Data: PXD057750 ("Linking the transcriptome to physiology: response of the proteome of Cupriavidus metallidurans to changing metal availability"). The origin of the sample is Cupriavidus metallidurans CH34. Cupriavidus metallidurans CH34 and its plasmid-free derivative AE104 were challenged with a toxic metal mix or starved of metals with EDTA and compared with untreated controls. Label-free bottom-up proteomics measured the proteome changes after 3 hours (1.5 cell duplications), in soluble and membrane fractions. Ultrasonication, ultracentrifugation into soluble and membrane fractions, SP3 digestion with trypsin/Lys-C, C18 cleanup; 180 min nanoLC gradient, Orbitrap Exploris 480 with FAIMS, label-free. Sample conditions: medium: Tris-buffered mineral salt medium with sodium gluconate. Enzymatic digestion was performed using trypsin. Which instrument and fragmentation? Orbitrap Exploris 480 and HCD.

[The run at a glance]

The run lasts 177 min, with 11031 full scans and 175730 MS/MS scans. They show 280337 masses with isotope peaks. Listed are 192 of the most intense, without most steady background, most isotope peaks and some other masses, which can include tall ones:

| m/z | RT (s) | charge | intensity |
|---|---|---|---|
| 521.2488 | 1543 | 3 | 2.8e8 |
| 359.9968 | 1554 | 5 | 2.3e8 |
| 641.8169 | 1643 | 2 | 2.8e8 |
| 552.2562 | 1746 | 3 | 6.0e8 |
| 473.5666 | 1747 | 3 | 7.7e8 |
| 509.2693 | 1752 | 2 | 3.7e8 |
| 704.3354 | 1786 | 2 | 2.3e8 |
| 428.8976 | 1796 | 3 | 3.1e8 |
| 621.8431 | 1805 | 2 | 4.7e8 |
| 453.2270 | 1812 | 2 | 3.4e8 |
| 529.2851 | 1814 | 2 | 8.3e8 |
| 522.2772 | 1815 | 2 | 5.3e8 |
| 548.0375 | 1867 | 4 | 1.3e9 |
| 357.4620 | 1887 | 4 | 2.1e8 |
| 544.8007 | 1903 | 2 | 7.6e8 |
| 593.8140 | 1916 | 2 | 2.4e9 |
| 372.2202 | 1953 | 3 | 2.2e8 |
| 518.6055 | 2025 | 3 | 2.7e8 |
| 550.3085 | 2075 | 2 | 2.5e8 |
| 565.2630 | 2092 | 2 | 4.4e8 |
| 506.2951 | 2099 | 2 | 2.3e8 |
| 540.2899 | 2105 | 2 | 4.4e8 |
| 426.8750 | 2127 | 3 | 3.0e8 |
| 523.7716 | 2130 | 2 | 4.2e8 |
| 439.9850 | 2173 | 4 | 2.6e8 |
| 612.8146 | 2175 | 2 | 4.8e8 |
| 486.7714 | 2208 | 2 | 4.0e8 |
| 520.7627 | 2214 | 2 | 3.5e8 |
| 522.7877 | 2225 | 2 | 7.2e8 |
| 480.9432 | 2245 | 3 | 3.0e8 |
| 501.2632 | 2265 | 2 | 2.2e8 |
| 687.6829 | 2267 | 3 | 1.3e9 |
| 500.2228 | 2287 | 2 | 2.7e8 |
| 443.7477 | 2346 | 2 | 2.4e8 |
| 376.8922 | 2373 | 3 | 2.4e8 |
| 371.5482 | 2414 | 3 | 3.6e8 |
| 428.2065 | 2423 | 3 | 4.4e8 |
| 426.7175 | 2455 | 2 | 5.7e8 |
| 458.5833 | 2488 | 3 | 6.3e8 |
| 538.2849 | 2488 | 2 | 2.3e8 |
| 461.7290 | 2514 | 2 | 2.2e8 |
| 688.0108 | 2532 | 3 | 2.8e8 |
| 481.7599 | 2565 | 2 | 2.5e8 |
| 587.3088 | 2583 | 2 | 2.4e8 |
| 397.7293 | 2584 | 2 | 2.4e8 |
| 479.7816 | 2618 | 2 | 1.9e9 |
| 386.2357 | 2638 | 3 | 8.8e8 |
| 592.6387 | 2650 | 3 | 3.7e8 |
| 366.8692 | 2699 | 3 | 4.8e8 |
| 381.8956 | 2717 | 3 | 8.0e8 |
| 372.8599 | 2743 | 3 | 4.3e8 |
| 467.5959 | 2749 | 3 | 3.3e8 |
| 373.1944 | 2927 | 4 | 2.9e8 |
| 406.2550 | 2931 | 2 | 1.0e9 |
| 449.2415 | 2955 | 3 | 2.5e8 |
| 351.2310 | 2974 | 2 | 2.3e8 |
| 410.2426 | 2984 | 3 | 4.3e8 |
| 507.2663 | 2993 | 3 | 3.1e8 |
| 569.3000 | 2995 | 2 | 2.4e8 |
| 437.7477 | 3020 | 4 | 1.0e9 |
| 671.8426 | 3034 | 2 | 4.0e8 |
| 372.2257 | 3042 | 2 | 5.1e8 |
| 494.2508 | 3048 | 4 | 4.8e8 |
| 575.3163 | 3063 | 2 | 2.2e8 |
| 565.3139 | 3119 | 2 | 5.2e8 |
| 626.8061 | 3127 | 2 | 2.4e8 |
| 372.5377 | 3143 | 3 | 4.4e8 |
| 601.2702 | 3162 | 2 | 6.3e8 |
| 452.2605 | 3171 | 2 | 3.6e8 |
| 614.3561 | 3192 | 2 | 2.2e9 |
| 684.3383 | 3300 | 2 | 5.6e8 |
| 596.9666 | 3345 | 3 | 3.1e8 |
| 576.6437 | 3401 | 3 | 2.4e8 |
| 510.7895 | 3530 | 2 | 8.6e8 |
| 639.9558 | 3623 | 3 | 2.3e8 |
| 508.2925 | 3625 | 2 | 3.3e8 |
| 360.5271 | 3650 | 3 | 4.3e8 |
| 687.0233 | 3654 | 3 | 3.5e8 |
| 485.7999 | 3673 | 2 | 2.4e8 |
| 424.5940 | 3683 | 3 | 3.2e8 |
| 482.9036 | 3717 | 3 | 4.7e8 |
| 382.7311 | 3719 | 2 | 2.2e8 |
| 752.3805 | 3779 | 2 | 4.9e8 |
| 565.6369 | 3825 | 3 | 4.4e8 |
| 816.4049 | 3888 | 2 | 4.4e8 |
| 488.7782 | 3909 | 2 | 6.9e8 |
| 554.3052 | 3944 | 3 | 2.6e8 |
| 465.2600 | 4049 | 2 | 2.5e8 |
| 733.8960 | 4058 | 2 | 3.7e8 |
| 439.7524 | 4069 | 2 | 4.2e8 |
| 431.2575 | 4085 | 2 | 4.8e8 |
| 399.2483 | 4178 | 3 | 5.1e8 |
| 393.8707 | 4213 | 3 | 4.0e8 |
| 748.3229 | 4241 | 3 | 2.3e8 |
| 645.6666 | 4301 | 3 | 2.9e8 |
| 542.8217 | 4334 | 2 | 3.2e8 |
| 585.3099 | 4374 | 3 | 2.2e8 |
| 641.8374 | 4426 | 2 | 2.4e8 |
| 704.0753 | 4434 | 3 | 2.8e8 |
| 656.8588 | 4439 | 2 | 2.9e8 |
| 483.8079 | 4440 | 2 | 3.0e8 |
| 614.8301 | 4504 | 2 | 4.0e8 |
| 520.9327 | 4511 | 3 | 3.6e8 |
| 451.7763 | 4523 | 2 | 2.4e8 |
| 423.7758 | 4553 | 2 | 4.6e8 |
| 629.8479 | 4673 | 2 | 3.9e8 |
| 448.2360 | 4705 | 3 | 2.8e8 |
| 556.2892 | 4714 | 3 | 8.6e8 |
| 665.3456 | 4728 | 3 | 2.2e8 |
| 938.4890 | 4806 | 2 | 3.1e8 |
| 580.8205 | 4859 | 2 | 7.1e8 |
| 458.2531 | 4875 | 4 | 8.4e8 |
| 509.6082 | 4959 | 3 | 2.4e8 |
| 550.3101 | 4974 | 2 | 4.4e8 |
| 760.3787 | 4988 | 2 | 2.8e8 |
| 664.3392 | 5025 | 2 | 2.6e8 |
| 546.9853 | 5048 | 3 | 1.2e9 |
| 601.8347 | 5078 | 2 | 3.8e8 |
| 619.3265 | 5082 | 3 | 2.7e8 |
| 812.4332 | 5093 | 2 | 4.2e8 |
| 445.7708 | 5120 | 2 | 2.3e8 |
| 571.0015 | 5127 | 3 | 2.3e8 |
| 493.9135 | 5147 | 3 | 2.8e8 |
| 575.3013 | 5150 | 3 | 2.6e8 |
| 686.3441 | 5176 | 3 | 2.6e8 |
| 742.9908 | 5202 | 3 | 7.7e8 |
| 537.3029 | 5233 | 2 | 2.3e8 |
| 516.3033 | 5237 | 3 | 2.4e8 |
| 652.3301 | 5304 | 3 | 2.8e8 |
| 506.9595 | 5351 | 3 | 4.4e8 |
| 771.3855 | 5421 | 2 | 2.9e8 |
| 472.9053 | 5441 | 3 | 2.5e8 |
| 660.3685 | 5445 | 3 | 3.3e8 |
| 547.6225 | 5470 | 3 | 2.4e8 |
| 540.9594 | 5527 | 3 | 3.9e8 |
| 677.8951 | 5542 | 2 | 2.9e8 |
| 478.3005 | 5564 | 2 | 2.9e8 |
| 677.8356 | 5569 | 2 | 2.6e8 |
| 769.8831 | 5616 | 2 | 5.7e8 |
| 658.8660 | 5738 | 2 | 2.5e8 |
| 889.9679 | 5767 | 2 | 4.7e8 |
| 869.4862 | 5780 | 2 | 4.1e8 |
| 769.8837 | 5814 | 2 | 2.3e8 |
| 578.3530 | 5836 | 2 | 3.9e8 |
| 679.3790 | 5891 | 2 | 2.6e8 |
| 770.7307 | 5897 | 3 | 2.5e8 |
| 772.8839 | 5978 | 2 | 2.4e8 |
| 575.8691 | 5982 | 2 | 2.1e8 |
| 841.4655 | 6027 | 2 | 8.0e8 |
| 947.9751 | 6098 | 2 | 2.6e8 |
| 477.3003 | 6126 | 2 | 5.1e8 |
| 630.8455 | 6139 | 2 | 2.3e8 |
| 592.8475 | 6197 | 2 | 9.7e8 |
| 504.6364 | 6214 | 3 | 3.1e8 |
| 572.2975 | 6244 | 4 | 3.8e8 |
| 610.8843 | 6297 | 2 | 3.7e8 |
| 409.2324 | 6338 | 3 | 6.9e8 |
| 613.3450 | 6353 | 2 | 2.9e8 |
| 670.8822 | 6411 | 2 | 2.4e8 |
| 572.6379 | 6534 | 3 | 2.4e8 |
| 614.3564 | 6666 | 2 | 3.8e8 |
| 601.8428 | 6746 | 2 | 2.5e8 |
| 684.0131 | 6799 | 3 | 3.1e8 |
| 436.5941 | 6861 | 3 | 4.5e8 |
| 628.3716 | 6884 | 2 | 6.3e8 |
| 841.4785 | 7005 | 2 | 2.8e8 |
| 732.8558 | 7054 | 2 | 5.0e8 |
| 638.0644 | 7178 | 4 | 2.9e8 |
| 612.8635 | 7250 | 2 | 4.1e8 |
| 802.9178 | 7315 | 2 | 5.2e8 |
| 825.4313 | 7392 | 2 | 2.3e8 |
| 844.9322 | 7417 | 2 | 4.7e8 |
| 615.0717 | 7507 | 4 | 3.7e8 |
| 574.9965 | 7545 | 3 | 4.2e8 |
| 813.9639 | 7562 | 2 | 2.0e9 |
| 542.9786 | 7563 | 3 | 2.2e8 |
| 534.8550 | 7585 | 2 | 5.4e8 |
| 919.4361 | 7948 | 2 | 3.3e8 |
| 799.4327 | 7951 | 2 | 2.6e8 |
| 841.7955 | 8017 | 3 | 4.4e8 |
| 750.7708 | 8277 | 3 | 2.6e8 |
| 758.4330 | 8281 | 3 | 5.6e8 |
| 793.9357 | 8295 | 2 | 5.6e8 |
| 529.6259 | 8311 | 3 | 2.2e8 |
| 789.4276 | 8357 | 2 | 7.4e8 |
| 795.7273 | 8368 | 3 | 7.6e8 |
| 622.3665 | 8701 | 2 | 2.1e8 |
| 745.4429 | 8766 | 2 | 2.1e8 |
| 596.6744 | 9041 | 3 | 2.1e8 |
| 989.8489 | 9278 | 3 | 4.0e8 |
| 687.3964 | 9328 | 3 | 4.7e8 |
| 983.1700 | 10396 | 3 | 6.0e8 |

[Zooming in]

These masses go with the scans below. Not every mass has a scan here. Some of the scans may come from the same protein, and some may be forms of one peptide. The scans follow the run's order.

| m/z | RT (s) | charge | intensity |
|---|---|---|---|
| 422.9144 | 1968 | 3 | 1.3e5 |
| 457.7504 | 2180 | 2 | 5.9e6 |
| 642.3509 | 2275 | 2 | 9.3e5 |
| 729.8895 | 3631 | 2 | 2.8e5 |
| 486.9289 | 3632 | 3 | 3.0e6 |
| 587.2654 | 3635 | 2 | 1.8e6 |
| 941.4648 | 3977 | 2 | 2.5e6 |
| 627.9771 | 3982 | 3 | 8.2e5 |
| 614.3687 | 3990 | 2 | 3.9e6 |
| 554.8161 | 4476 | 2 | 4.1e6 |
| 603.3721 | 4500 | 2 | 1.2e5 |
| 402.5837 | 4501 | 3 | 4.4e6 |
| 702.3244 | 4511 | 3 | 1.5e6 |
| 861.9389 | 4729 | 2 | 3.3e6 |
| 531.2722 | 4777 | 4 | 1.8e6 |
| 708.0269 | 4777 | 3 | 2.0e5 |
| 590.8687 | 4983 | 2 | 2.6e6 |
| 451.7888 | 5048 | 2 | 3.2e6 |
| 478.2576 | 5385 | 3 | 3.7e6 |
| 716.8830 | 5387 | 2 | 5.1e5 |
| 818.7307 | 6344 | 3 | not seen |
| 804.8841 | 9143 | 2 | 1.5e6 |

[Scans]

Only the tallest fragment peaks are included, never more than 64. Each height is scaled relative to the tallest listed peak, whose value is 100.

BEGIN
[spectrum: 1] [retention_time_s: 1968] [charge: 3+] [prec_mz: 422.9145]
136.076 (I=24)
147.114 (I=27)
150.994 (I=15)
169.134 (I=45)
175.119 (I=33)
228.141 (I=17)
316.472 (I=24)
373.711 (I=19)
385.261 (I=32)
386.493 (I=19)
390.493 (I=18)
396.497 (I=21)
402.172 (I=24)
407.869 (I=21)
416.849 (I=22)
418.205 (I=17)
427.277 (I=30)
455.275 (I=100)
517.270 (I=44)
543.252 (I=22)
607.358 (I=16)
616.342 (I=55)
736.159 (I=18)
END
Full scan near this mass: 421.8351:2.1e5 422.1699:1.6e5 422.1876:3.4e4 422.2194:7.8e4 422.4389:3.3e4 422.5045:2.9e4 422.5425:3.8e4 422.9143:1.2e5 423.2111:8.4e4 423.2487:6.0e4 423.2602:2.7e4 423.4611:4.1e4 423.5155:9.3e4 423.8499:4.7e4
Labelled peaks:
455.28  b4
616.34  y5
517.27  y4
175.12  y1
427.28  a4
228.14  b4^2+
418.21  y3
Likeliest peptide: RLGQPVVVENR
Match confidence: 70%
Alternative assignments: RIGQPVVVENR, probability 25%
Mass alone cannot separate the I and L versions.
Source protein: Extra-cytoplasmic solute receptor protein (bug, Q1LGE5)

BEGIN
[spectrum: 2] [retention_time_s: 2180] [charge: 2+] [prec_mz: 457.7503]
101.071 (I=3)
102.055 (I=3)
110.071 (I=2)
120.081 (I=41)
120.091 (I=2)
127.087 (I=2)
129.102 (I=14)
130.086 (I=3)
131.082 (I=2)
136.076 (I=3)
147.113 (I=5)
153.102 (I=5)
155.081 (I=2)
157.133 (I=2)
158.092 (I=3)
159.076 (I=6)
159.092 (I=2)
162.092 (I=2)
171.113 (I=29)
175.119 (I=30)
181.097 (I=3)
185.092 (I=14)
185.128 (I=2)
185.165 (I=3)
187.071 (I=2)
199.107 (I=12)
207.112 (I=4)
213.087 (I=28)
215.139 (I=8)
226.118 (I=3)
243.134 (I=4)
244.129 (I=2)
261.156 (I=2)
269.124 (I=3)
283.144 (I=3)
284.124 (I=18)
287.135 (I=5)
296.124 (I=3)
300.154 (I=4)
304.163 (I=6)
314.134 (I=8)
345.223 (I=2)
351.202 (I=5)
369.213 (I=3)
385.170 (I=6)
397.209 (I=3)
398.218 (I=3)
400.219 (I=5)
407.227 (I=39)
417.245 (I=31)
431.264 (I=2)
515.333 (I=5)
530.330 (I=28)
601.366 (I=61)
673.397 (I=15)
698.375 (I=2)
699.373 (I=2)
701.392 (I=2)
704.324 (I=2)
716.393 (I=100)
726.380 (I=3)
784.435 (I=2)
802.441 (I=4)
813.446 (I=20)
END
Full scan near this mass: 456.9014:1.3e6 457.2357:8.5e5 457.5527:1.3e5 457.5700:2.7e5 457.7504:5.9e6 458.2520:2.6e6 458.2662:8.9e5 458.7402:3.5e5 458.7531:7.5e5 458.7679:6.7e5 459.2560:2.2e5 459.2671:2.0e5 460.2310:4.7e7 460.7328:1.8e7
Labelled peaks:
716.39  y6
601.37  y5
407.23  y7^2+
417.25  y3
175.12  y1
171.11  a2
213.09  int(PD)
530.33  y4
813.45  y7
284.12  int(PDA)
185.09  int(PD-CO)
199.11  b2
314.13  b3
215.14  int(IE-CO)
385.17  b4
304.16  y2
159.08  int(DA-CO)
400.22  y3-NH3
287.14  y2-NH3
243.13  int(IE)
300.15  int(DAI)
181.10  b2-H2O
296.12  b3-H2O
158.09  y1-NH3
397.21  int(PDAI)
102.06  Imm-E
398.22  y7-H2O^2+
699.37  y6-NH3
187.07  int(DA)
157.13  int(AI-CO)
185.13  int(AI)
Likeliest peptide: TPDAIIER
Match confidence: 99%
Alternative assignments: none in contention
Source protein: Extra-cytoplasmic solute receptor protein (bug, Q1LGE5)

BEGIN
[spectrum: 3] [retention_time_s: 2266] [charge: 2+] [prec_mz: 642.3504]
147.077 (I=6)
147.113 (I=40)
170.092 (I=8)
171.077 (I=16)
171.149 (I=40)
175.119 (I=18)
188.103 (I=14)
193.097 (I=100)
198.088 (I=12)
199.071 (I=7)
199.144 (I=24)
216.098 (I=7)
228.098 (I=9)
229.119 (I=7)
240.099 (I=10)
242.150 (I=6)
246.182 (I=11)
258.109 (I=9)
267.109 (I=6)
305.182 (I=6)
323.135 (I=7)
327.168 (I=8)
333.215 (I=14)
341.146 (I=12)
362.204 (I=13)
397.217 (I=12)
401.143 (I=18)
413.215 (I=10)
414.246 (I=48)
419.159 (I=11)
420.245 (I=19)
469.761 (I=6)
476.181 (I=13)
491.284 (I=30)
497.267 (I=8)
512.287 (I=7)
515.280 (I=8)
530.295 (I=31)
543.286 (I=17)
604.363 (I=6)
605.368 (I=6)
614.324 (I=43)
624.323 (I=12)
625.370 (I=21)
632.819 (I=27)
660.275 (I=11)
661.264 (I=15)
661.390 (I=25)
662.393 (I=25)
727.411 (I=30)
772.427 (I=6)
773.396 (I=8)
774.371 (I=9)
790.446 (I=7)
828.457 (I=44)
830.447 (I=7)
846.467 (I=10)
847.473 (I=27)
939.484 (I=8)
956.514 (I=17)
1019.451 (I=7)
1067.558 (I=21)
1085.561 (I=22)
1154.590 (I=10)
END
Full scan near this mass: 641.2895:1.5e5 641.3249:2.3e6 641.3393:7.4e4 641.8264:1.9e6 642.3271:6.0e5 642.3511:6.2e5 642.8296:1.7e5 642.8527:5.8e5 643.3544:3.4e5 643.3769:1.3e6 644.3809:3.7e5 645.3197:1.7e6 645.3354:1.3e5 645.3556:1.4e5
Labelled peaks:
414.25  y4
828.46  y8
614.32  y6
171.15  a2
727.41  y7
199.14  b2
1085.56  y10
175.12  y1
543.29  y5
956.51  y9
397.22  y4-NH3
939.48  y9-NH3
469.76  y9-H2O^2+
Likeliest peptide: VVEQTLAEPAAR
Match confidence: 99%
Alternative assignments: none in contention
Source protein: Transcriptional regulator (Rmet_3889, Q1LGG9)

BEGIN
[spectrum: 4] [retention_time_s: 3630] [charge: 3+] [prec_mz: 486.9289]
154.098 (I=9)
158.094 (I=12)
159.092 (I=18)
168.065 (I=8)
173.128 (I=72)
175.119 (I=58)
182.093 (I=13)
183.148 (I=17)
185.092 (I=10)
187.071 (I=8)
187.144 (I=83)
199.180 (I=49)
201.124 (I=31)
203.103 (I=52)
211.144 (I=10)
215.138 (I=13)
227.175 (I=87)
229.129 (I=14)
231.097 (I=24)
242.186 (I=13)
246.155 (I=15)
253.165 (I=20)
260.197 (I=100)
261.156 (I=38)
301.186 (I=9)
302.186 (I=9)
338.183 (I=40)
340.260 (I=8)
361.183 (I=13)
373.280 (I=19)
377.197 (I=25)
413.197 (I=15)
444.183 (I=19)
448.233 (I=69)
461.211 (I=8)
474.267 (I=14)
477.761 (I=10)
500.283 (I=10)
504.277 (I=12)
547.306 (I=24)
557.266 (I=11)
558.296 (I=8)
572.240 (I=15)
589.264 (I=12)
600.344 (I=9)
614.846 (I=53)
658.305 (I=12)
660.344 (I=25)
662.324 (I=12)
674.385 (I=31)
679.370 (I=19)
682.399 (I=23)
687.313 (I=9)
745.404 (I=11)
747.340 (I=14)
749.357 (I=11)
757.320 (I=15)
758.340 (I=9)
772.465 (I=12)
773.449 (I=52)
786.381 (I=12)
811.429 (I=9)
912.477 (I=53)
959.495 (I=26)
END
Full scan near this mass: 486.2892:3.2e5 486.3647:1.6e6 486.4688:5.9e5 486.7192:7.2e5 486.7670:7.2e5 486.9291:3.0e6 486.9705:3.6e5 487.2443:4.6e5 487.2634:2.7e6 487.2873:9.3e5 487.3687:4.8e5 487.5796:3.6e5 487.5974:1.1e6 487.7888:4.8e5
Labelled peaks:
448.23  y4
175.12  y1
614.85  y11^2+
912.48  b8
203.10  a2
959.50  y9
377.20  y3
547.31  y5
231.10  b2
679.37  y12^2+
246.16  y2
229.13  y2-NH3
662.32  y6
158.09  y1-NH3
749.36  y7
500.28  b4
558.30  y10^2+
Likeliest peptide: TELRPISDVAMAR
Match confidence: 99%
Alternative assignments: none in contention
Source protein: Extra-cytoplasmic solute receptor protein (bug, Q1LGE5)

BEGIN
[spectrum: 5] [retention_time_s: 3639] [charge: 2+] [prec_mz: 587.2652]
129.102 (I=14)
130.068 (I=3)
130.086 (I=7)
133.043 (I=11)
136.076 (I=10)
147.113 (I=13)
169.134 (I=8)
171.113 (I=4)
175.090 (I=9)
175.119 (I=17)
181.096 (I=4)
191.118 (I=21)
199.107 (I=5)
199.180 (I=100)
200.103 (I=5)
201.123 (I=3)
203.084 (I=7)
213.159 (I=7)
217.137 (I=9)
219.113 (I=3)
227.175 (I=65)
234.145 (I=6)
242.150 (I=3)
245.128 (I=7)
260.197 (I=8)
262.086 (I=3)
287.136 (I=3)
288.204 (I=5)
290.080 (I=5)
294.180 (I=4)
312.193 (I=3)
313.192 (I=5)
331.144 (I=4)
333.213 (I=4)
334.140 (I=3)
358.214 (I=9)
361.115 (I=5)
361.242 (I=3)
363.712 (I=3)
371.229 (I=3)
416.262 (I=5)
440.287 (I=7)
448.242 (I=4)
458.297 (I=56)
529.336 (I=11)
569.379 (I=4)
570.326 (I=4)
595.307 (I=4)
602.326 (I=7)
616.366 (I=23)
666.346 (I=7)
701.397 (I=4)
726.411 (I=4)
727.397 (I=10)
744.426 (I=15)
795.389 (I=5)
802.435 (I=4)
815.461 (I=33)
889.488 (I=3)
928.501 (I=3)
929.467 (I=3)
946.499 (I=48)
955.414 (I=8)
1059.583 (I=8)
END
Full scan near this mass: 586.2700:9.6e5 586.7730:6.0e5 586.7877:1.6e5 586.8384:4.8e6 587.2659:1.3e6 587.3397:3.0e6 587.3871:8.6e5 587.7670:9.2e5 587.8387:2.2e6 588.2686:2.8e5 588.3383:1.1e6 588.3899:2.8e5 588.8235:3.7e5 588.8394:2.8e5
Labelled peaks:
191.12  a2
129.10  y1-H2O
147.11  y1
133.04  Imm-C(cam)
955.41  y8
666.35  y6
130.09  y1-NH3
234.15  y2
795.39  y7
333.21  y3
448.24  y4
595.31  y5
219.11  b2
Likeliest peptide: AFC(cam)EAFDVSK
Match confidence: 90%
Alternative assignments: none in contention
Source protein: Transcriptional regulator (Rmet_3889, Q1LGG9)

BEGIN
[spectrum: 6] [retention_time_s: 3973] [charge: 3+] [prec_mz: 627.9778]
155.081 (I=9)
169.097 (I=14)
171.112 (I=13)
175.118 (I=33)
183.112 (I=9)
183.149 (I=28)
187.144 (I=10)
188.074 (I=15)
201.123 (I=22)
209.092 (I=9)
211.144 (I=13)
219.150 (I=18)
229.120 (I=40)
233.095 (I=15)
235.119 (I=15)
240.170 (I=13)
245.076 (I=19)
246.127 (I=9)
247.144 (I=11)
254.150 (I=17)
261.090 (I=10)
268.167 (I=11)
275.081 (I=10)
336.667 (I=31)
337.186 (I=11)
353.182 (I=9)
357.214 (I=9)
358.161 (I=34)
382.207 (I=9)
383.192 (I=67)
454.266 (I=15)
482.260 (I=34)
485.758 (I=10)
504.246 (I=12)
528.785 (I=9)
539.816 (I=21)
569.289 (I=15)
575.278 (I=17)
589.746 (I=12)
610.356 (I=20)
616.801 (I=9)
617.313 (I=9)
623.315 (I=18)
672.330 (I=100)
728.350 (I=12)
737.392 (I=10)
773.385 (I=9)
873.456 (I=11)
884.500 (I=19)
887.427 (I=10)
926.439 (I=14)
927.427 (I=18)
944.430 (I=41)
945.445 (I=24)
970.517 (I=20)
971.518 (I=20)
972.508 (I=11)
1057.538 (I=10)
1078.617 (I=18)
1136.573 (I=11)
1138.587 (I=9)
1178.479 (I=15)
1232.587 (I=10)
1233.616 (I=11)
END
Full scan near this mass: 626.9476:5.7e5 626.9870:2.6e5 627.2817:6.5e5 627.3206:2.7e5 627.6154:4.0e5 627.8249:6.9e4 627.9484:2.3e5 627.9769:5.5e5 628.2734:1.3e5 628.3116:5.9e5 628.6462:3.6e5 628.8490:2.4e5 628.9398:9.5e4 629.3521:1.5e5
Labelled peaks:
672.33  y6
944.43  y9
229.12  b2
358.16  b3
175.12  y1
336.67  y6^2+
201.12  a2
927.43  y9-NH3
575.28  y5
569.29  y11-NH3^2+
926.44  y9-H2O
728.35  b7
504.25  y4
1136.57  y11-H2O
268.17  int(PIG)
1057.54  y10
887.43  y8
773.39  y7
382.21  int(PIGN)
Likeliest peptide: IDELGAEPIGNTPAEAER
Match confidence: 99%
Alternative assignments: none in contention
Source protein: Extra-cytoplasmic solute receptor protein (bug, Q1LGE5)

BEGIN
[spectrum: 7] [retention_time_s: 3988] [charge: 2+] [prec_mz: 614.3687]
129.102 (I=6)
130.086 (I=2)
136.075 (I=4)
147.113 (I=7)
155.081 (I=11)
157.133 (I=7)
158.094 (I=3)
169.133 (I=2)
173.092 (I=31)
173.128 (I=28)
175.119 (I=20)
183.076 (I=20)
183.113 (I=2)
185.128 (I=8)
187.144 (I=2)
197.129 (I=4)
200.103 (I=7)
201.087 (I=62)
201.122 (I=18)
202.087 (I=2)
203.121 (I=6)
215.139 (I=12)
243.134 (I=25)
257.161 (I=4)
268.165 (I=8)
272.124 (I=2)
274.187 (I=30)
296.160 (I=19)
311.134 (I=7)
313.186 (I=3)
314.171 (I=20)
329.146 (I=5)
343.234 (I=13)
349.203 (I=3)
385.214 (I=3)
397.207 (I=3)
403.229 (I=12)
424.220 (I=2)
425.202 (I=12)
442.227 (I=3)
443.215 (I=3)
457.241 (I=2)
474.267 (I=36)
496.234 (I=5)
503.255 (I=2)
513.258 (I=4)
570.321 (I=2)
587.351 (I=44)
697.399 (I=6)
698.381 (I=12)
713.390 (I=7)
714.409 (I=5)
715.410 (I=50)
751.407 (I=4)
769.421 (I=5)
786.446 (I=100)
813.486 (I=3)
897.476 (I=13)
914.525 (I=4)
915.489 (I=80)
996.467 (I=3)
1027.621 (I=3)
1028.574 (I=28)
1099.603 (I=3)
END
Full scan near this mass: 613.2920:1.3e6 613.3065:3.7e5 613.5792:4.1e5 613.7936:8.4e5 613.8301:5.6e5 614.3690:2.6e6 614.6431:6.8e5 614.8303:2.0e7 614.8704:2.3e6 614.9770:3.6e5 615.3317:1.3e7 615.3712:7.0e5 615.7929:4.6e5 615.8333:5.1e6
Labelled peaks:
786.45  b8
715.41  b7
173.13  a2
201.12  b2
343.23  y3
698.38  b7-NH3
268.17  int(AVP)
147.11  y1
697.40  b7-H2O
129.10  y1-H2O
769.42  b8-NH3
714.41  y7
914.53  y9
813.49  y8
1027.62  y10
349.20  y7-NH3^2+
130.09  y1-NH3
183.11  b2-H2O
Likeliest peptide: TVLTVNSAVPVK
Match confidence: 99%
Alternative assignments: none in contention
Source protein: Extra-cytoplasmic solute receptor protein (bug, Q1LGE5)
Looks chimeric with: EALEAQLAEVR/2 at m/z 614.83, with y1 175.12, b2 201.09, y2 274.19, b3 314.17, y3 403.23, b4 443.22, y4 474.27, y5 587.35, y8 915.49, y9 1028.57, y10 1099.60

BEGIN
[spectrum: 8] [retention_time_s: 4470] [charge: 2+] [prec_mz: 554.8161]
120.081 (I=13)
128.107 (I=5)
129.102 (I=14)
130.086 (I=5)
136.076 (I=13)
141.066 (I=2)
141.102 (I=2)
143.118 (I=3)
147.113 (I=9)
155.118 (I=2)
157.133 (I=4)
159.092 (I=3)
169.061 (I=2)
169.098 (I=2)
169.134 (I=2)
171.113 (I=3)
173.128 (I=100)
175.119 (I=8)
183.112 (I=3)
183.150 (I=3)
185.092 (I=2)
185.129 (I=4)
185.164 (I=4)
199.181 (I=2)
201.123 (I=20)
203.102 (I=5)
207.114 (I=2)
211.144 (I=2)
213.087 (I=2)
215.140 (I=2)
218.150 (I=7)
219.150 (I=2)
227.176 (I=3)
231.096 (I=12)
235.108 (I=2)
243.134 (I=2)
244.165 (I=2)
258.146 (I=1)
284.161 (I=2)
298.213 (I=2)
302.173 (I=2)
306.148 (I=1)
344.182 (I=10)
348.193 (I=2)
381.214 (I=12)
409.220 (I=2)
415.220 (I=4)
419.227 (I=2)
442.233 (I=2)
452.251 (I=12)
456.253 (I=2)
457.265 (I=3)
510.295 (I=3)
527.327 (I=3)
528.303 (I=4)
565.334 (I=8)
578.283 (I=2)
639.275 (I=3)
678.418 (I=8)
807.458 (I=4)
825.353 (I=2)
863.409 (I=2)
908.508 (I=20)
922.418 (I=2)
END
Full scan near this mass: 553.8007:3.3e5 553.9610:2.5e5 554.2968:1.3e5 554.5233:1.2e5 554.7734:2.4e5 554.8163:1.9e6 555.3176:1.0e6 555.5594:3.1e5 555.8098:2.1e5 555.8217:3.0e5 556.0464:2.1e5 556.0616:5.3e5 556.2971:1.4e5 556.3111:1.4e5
Labelled peaks:
173.13  a2
908.51  y8
201.12  b2
129.10  y1-H2O
136.08  Imm-Y
381.21  y3
452.25  y4
231.10  int(TE)
344.18  int(TEL)
147.11  y1
678.42  y6
565.33  y5
218.15  y2
130.09  y1-NH3
203.10  int(TE-CO)
157.13  int(IA-CO)
807.46  y7
185.13  int(IA)
227.18  int(LI)
183.11  b2-H2O
457.27  int(TELI)
235.11  int(AY)
213.09  int(TE-H2O)
298.21  int(LIA)
199.18  int(LI-CO)
243.13  int(EL)
215.14  int(EL-CO)
419.23  int(IAYA)
302.17  b3
207.11  int(AY-CO)
284.16  b3-H2O
348.19  int(IAY)
Likeliest peptide: TVTELIAYAK
Match confidence: 99%
Alternative assignments: none in contention
Source protein: Extra-cytoplasmic solute receptor protein (bug, Q1LGE5)

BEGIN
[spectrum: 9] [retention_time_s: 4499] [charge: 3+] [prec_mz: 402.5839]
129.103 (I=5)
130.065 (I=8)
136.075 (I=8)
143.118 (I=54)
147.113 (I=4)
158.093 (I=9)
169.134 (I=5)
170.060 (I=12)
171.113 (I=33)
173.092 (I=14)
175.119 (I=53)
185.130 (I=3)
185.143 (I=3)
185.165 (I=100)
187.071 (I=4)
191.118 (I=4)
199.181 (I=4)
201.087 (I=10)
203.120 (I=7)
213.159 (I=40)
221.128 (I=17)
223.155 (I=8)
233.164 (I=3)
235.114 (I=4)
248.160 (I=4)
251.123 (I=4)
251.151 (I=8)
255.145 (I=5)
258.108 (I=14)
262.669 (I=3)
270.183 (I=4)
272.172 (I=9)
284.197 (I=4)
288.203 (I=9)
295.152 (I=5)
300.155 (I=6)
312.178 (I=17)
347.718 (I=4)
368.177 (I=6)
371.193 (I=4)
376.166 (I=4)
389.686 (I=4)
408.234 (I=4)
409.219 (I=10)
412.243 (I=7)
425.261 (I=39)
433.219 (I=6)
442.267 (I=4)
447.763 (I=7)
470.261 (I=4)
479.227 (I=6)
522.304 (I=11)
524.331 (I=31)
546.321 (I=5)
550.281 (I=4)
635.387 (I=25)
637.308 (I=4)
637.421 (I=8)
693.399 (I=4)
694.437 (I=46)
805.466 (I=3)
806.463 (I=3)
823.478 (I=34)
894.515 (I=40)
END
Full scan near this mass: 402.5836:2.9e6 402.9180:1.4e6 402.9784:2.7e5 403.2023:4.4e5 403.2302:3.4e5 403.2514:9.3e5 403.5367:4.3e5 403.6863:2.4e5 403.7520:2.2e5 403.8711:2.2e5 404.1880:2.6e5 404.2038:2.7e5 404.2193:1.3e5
Labelled peaks:
185.17  a2
143.12  int(VA-CO)
175.12  y1
694.44  y6
213.16  b2
894.52  y8
425.26  y3
823.48  y7
171.11  int(VA)
524.33  y4
312.18  y2
173.09  int(AE-CO)
258.11  int(AEG)
201.09  int(AE)
158.09  y1-NH3
637.42  y5
251.15  int(LH)
223.16  int(LH-CO)
447.76  y8^2+
412.24  y7^2+
300.16  int(VAE)
295.15  y2-NH3
371.19  int(AEGL)
270.18  int(GLV)
408.23  y3-NH3
284.20  int(LVA)
187.07  int(EG)
347.72  y6^2+
262.67  y4^2+
806.46  y7-H2O isotope
805.47  y7-H2O
Likeliest peptide: VLVAEGLVLHR
Match confidence: 99%
Alternative assignments: none in contention
Source protein: Transcriptional regulator (Rmet_3889, Q1LGG9)

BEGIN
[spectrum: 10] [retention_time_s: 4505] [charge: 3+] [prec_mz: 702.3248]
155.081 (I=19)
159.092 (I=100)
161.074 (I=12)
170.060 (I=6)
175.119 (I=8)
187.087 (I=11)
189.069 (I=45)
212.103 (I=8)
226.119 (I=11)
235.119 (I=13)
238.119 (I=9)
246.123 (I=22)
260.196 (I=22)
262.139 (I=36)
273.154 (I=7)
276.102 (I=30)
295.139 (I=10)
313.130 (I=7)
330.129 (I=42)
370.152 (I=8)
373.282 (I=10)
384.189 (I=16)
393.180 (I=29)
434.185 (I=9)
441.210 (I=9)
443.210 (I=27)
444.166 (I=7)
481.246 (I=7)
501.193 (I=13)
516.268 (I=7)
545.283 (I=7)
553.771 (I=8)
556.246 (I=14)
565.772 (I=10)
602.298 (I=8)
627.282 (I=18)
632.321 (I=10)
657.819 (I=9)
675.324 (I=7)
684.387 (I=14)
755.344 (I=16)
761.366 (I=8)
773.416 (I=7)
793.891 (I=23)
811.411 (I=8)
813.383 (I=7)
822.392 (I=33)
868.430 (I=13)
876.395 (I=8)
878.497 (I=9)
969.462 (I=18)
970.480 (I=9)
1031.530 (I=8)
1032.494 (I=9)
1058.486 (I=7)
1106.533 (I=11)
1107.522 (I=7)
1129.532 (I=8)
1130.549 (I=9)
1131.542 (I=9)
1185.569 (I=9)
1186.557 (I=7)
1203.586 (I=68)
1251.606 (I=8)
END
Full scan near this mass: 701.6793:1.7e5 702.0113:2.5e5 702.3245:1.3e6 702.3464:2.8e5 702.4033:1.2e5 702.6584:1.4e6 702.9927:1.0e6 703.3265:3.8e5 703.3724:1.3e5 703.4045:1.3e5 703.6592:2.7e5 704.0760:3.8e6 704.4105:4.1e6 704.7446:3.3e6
Labelled peaks:
159.09  Imm-W
1203.59  y10
189.07  b2
262.14  y2
822.39  y15^2+
276.10  b3
393.18  y3
793.89  y14^2+
155.08  int(GP)
627.28  y5
969.46  y8
755.34  y6
384.19  int(PGTQ)
556.25  y4
501.19  b5-H2O
235.12  int(PH)
868.43  y7
161.07  a2
1106.53  y9
226.12  int(QP)
657.82  y11-NH3^2+
1185.57  y10-H2O
602.30  y10^2+
212.10  int(GPG)
553.77  y9^2+
1186.56  y10-NH3
444.17  b4-H2O
813.38  y15-H2O^2+
Likeliest peptide: MGSWGPGTQPHTIQAYMDK
Match confidence: 99%
Alternative assignments: none in contention
Source protein: Extra-cytoplasmic solute receptor protein (bug, Q1LGE5)
Looks chimeric with: KVSVSDVGMAPGVDESPLC(cam)R/3 at m/z 701.68, with y1 175.12, y5 632.32, y6 761.37, y7 876.40, y10 1129.53

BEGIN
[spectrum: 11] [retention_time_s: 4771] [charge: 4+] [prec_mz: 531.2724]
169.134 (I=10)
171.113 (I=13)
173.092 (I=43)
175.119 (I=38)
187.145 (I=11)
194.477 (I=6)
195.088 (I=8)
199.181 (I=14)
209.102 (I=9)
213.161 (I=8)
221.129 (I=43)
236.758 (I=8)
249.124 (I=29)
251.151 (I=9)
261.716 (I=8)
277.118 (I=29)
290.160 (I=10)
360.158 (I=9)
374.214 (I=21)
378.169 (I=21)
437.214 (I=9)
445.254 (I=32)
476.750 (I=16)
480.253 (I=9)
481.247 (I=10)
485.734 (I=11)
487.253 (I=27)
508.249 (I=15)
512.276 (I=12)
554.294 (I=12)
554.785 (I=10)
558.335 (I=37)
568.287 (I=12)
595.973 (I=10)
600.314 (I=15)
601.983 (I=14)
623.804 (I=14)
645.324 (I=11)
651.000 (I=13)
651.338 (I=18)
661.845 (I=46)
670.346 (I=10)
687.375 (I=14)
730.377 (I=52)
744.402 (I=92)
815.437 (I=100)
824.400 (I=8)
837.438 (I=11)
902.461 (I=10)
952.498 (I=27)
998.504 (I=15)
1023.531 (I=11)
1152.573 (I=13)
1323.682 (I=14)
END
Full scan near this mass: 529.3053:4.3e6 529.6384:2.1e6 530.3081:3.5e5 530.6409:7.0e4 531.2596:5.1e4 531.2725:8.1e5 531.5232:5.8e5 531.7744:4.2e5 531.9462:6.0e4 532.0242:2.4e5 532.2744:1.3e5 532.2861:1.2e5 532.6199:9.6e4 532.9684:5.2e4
Labelled peaks:
815.44  y8
744.40  y7
730.38  y14^2+
661.85  y13^2+
221.13  int(TF-CO)
173.09  b2
175.12  y1
558.34  y5
445.25  y4
249.12  int(TF)
277.12  int(FE)
952.50  y9
487.25  y14^3+
374.21  y3
378.17  int(TFE)
476.75  y9^2+
687.38  y6
1152.57  y11
171.11  int(GL)
512.28  y10^2+
1023.53  y10
837.44  y16^2+
645.32  b6-H2O
670.35  y6-NH3
437.21  int(HGLE)
251.15  int(LH)
209.10  int(AH)
360.16  int(TFE-H2O)
195.09  int(HG)
Likeliest peptide: ATFETLHGLEAHAGELAAQR
Match confidence: 99%
Alternative assignments: none in contention
Source protein: Transcriptional regulator (Rmet_3889, Q1LGG9)

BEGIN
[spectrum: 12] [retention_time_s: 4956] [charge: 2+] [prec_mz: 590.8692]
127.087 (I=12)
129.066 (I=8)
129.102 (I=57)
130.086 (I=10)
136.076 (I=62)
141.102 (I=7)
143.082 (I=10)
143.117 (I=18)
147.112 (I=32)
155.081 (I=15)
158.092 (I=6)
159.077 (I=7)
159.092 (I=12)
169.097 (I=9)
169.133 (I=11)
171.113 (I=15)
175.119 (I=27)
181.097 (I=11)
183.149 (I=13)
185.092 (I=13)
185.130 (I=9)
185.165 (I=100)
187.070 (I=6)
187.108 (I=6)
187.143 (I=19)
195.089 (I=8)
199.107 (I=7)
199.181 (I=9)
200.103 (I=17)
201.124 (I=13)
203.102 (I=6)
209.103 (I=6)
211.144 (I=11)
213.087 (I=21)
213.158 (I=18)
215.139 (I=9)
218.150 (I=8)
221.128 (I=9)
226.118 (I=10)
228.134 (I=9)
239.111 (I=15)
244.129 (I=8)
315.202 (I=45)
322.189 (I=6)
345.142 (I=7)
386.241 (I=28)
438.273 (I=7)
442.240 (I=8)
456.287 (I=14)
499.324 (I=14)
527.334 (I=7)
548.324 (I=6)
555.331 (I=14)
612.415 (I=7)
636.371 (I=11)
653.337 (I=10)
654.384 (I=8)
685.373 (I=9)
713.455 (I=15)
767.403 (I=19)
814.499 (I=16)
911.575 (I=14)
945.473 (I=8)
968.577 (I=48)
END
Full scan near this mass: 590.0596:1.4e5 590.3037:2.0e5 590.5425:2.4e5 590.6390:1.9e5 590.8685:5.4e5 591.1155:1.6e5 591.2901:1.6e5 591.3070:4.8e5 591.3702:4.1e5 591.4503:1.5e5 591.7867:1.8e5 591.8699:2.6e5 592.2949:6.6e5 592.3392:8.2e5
Labelled peaks:
185.17  a2
129.10  y1-H2O
968.58  y10
315.20  y3
147.11  y1
386.24  y4
213.16  b2
814.50  y8
713.46  y7
456.29  y9^2+
499.32  y5
201.12  y2-NH3
130.09  y1-NH3
218.15  y2
612.42  y6
Likeliest peptide: IVGPTTLLAPAK
Match confidence: 99%
Alternative assignments: none in contention
Source protein: Extra-cytoplasmic solute receptor protein (bug, Q1LGE5)

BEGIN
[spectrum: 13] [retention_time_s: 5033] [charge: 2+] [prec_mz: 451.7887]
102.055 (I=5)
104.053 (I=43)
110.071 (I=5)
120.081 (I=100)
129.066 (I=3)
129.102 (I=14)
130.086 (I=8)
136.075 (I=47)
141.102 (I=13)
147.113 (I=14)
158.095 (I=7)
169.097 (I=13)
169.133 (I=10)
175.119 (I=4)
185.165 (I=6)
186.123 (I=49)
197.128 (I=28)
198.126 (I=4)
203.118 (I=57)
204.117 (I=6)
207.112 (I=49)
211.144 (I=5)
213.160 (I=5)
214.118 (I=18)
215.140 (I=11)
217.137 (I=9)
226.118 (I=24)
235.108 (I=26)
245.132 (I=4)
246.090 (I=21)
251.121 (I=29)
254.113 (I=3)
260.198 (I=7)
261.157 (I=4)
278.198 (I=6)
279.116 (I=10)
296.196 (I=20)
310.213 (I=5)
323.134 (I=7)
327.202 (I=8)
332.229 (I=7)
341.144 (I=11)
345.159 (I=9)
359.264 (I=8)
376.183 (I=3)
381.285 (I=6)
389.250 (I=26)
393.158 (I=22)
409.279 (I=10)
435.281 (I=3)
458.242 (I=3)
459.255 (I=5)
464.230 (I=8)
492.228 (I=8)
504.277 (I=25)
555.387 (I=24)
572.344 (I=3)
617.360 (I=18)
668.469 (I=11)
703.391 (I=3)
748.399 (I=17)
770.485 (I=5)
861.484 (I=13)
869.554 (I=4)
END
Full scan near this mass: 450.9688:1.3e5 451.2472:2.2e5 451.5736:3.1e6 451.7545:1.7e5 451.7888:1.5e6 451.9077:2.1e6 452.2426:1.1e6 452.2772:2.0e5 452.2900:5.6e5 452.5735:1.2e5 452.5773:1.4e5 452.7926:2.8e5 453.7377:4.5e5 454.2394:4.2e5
Labelled peaks:
207.11  a2
136.08  Imm-Y
235.11  b2
555.39  y5
296.20  int(PVV)
129.10  y1-H2O
147.11  y1
668.47  y6
409.28  int(LPVV)
130.09  y1-NH3
359.26  y3
260.20  y2
278.20  y5^2+
310.21  int(LPV)
Likeliest peptide: AYLPVVLK
Match confidence: 98%
Alternative assignments: none in contention
Source protein: Extra-cytoplasmic solute receptor protein (bug, Q1LGE5)

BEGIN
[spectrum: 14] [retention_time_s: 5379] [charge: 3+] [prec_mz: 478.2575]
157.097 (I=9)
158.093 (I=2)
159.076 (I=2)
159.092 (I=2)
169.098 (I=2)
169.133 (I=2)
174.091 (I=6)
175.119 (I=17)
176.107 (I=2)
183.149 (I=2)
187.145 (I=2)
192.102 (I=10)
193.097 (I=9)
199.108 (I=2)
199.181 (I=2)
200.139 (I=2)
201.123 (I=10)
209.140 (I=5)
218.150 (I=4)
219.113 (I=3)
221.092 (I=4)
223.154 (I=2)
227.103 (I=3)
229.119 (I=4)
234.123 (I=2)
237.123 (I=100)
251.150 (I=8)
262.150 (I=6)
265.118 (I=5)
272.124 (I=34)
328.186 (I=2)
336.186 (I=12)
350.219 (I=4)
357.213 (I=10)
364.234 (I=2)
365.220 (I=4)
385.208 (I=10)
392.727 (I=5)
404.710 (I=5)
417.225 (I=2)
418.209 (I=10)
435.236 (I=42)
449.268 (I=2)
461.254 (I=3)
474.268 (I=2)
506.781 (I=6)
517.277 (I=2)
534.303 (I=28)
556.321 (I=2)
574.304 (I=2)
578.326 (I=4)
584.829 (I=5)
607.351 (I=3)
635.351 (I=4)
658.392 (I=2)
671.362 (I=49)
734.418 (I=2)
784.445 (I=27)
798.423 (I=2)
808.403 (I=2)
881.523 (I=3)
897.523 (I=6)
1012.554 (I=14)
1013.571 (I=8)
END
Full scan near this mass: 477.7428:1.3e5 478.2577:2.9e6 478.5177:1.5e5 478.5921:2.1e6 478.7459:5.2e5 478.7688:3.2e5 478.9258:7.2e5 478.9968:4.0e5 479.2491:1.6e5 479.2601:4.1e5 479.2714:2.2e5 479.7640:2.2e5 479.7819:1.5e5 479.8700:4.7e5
Labelled peaks:
237.12  a2
671.36  y5
435.24  y3
272.12  int(GVD)
534.30  y4
784.45  y6
175.12  y1
1012.55  y8
336.19  y5^2+
418.21  y3-NH3
201.12  int(DI-CO)
385.21  int(GVDI)
157.10  int(GV)
193.10  int(YG-CO)
251.15  int(LH)
506.78  y8^2+
897.52  y7
265.12  b2
584.83  y10^2+
392.73  y6^2+
229.12  int(DI)
350.22  int(LHV)
221.09  int(YG)
223.15  int(LH-CO)
556.32  y9^2+
417.23  y3-H2O
517.28  y4-NH3
449.27  y7^2+
364.23  int(ILH)
158.09  y1-NH3
328.19  int(VDI)
Likeliest peptide: TYGVDILHVPYR
Match confidence: 98%
Alternative assignments: none in contention
Source protein: Extra-cytoplasmic solute receptor protein (bug, Q1LGE5)

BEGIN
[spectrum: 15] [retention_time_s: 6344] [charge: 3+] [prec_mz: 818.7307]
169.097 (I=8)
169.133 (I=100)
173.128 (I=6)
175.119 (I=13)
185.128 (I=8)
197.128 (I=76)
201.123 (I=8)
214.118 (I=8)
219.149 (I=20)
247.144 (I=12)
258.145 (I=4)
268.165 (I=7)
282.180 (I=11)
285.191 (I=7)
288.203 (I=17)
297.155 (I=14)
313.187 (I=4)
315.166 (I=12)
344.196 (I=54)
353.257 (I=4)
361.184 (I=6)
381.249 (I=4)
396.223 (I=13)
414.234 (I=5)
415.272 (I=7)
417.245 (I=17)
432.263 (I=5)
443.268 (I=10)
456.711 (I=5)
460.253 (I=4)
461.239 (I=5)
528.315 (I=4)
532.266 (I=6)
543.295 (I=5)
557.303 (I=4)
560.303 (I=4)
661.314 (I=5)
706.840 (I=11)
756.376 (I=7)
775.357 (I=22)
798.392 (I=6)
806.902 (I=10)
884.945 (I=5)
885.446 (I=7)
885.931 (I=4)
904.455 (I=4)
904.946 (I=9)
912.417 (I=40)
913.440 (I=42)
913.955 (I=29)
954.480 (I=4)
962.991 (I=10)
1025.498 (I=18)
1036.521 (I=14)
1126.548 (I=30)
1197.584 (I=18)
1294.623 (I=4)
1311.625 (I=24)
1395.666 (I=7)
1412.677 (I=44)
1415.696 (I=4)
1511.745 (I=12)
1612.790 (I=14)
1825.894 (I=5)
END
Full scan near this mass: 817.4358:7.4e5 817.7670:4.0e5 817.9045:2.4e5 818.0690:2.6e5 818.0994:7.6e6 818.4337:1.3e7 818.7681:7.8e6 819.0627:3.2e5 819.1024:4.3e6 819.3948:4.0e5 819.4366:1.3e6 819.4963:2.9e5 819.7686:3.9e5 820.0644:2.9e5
Labelled peaks:
913.44  y8
913.96  b19^2+
904.95  b19-H2O^2+
258.15  y2-H2O
Likeliest peptide: AGISARALIMPGAC(cam)GDGVEQSHEK
Match confidence: 25%
Alternative assignments: none in contention
Looks chimeric with: LAPVFVGGVTVTNATLHNEDEIR/3 at m/z 818.10, with y1 175.12, b2 185.13, b3 282.18, y2 288.20, b4 381.25, y3 417.25, b5 528.32, y5 661.31, y6 775.36, y7 912.42, y8 1025.50, y9 1126.55, y10 1197.58, y11 1311.63, y12 1412.68, y13 1511.75, y14 1612.79, y17 1825.89

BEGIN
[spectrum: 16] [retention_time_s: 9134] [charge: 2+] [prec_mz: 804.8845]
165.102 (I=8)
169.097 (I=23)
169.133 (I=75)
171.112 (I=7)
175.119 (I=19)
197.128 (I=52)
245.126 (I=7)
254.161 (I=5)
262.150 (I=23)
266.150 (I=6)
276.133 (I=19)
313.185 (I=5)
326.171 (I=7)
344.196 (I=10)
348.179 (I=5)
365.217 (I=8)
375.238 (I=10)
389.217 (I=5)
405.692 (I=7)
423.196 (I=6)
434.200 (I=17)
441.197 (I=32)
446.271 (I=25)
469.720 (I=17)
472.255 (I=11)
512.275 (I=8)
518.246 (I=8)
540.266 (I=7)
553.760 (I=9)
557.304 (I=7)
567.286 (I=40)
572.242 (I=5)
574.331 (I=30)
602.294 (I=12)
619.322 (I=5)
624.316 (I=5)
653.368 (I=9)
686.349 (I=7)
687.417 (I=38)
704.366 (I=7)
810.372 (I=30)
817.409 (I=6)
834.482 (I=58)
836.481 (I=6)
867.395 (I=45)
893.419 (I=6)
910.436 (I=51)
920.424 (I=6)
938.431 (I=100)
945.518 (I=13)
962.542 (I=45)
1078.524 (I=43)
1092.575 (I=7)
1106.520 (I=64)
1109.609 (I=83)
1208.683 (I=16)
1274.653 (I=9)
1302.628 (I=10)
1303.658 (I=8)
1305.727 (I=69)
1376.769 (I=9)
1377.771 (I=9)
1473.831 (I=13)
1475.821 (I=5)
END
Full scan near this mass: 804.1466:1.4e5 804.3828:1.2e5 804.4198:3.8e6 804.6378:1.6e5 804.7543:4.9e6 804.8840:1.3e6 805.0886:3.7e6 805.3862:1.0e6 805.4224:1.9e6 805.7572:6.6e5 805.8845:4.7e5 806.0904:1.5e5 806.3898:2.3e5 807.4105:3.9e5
Labelled peaks: no assignments
Likeliest peptide: unknown

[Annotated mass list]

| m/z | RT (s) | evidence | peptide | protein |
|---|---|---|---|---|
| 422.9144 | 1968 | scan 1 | RLGQPVVVENR (I or L uncertain) | bug |
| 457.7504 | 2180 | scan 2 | TPDAIIER | bug |
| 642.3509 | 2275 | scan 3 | VVEQTLAEPAAR | Transcriptional regulator (Q1LGG9) |
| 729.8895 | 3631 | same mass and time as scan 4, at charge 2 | TELRPISDVAMAR | bug |
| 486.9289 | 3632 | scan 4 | TELRPISDVAMAR | bug |
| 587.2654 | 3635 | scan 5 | AFC(cam)EAFDVSK | Transcriptional regulator (Q1LGG9) |
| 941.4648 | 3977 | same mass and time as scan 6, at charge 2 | IDELGAEPIGNTPAEAER | bug |
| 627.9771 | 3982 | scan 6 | IDELGAEPIGNTPAEAER | bug |
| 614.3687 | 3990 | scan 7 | TVLTVNSAVPVK | bug |
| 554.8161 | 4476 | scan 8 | TVTELIAYAK | bug |
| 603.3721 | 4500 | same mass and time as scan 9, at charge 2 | VLVAEGLVLHR | Transcriptional regulator (Q1LGG9) |
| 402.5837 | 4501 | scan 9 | VLVAEGLVLHR | Transcriptional regulator (Q1LGG9) |
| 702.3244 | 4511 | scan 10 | MGSWGPGTQPHTIQAYMDK | bug |
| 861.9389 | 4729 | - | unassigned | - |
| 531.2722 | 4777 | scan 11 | ATFETLHGLEAHAGELAAQR | Transcriptional regulator (Q1LGG9) |
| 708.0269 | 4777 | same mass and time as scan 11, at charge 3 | ATFETLHGLEAHAGELAAQR | Transcriptional regulator (Q1LGG9) |
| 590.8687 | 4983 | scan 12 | IVGPTTLLAPAK | bug |
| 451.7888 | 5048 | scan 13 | AYLPVVLK | bug |
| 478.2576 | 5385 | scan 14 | TYGVDILHVPYR | bug |
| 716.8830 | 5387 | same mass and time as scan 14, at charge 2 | TYGVDILHVPYR | bug |
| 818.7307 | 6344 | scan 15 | AGISARALIMPGAC(cam)GDGVEQSHEK (only a guess) | - |
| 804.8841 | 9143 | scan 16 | unassigned | - |

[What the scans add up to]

- Scans 1, 2, 4, 6, 7, 8, 10, 12, 13 and 14: 10 peptides of Extra-cytoplasmic solute receptor protein (bug, Q1LGE5). These scans cover residues 64-74, 120-154, 162-192, 257-276, 294-311 and 315-322 of its 332 residues.
- Scans 3, 5, 9 and 11: 4 peptides of Transcriptional regulator (Rmet_3889, Q1LGG9). These scans cover residues 45-54, 63-73, 90-109 and 222-233 of its 240 residues.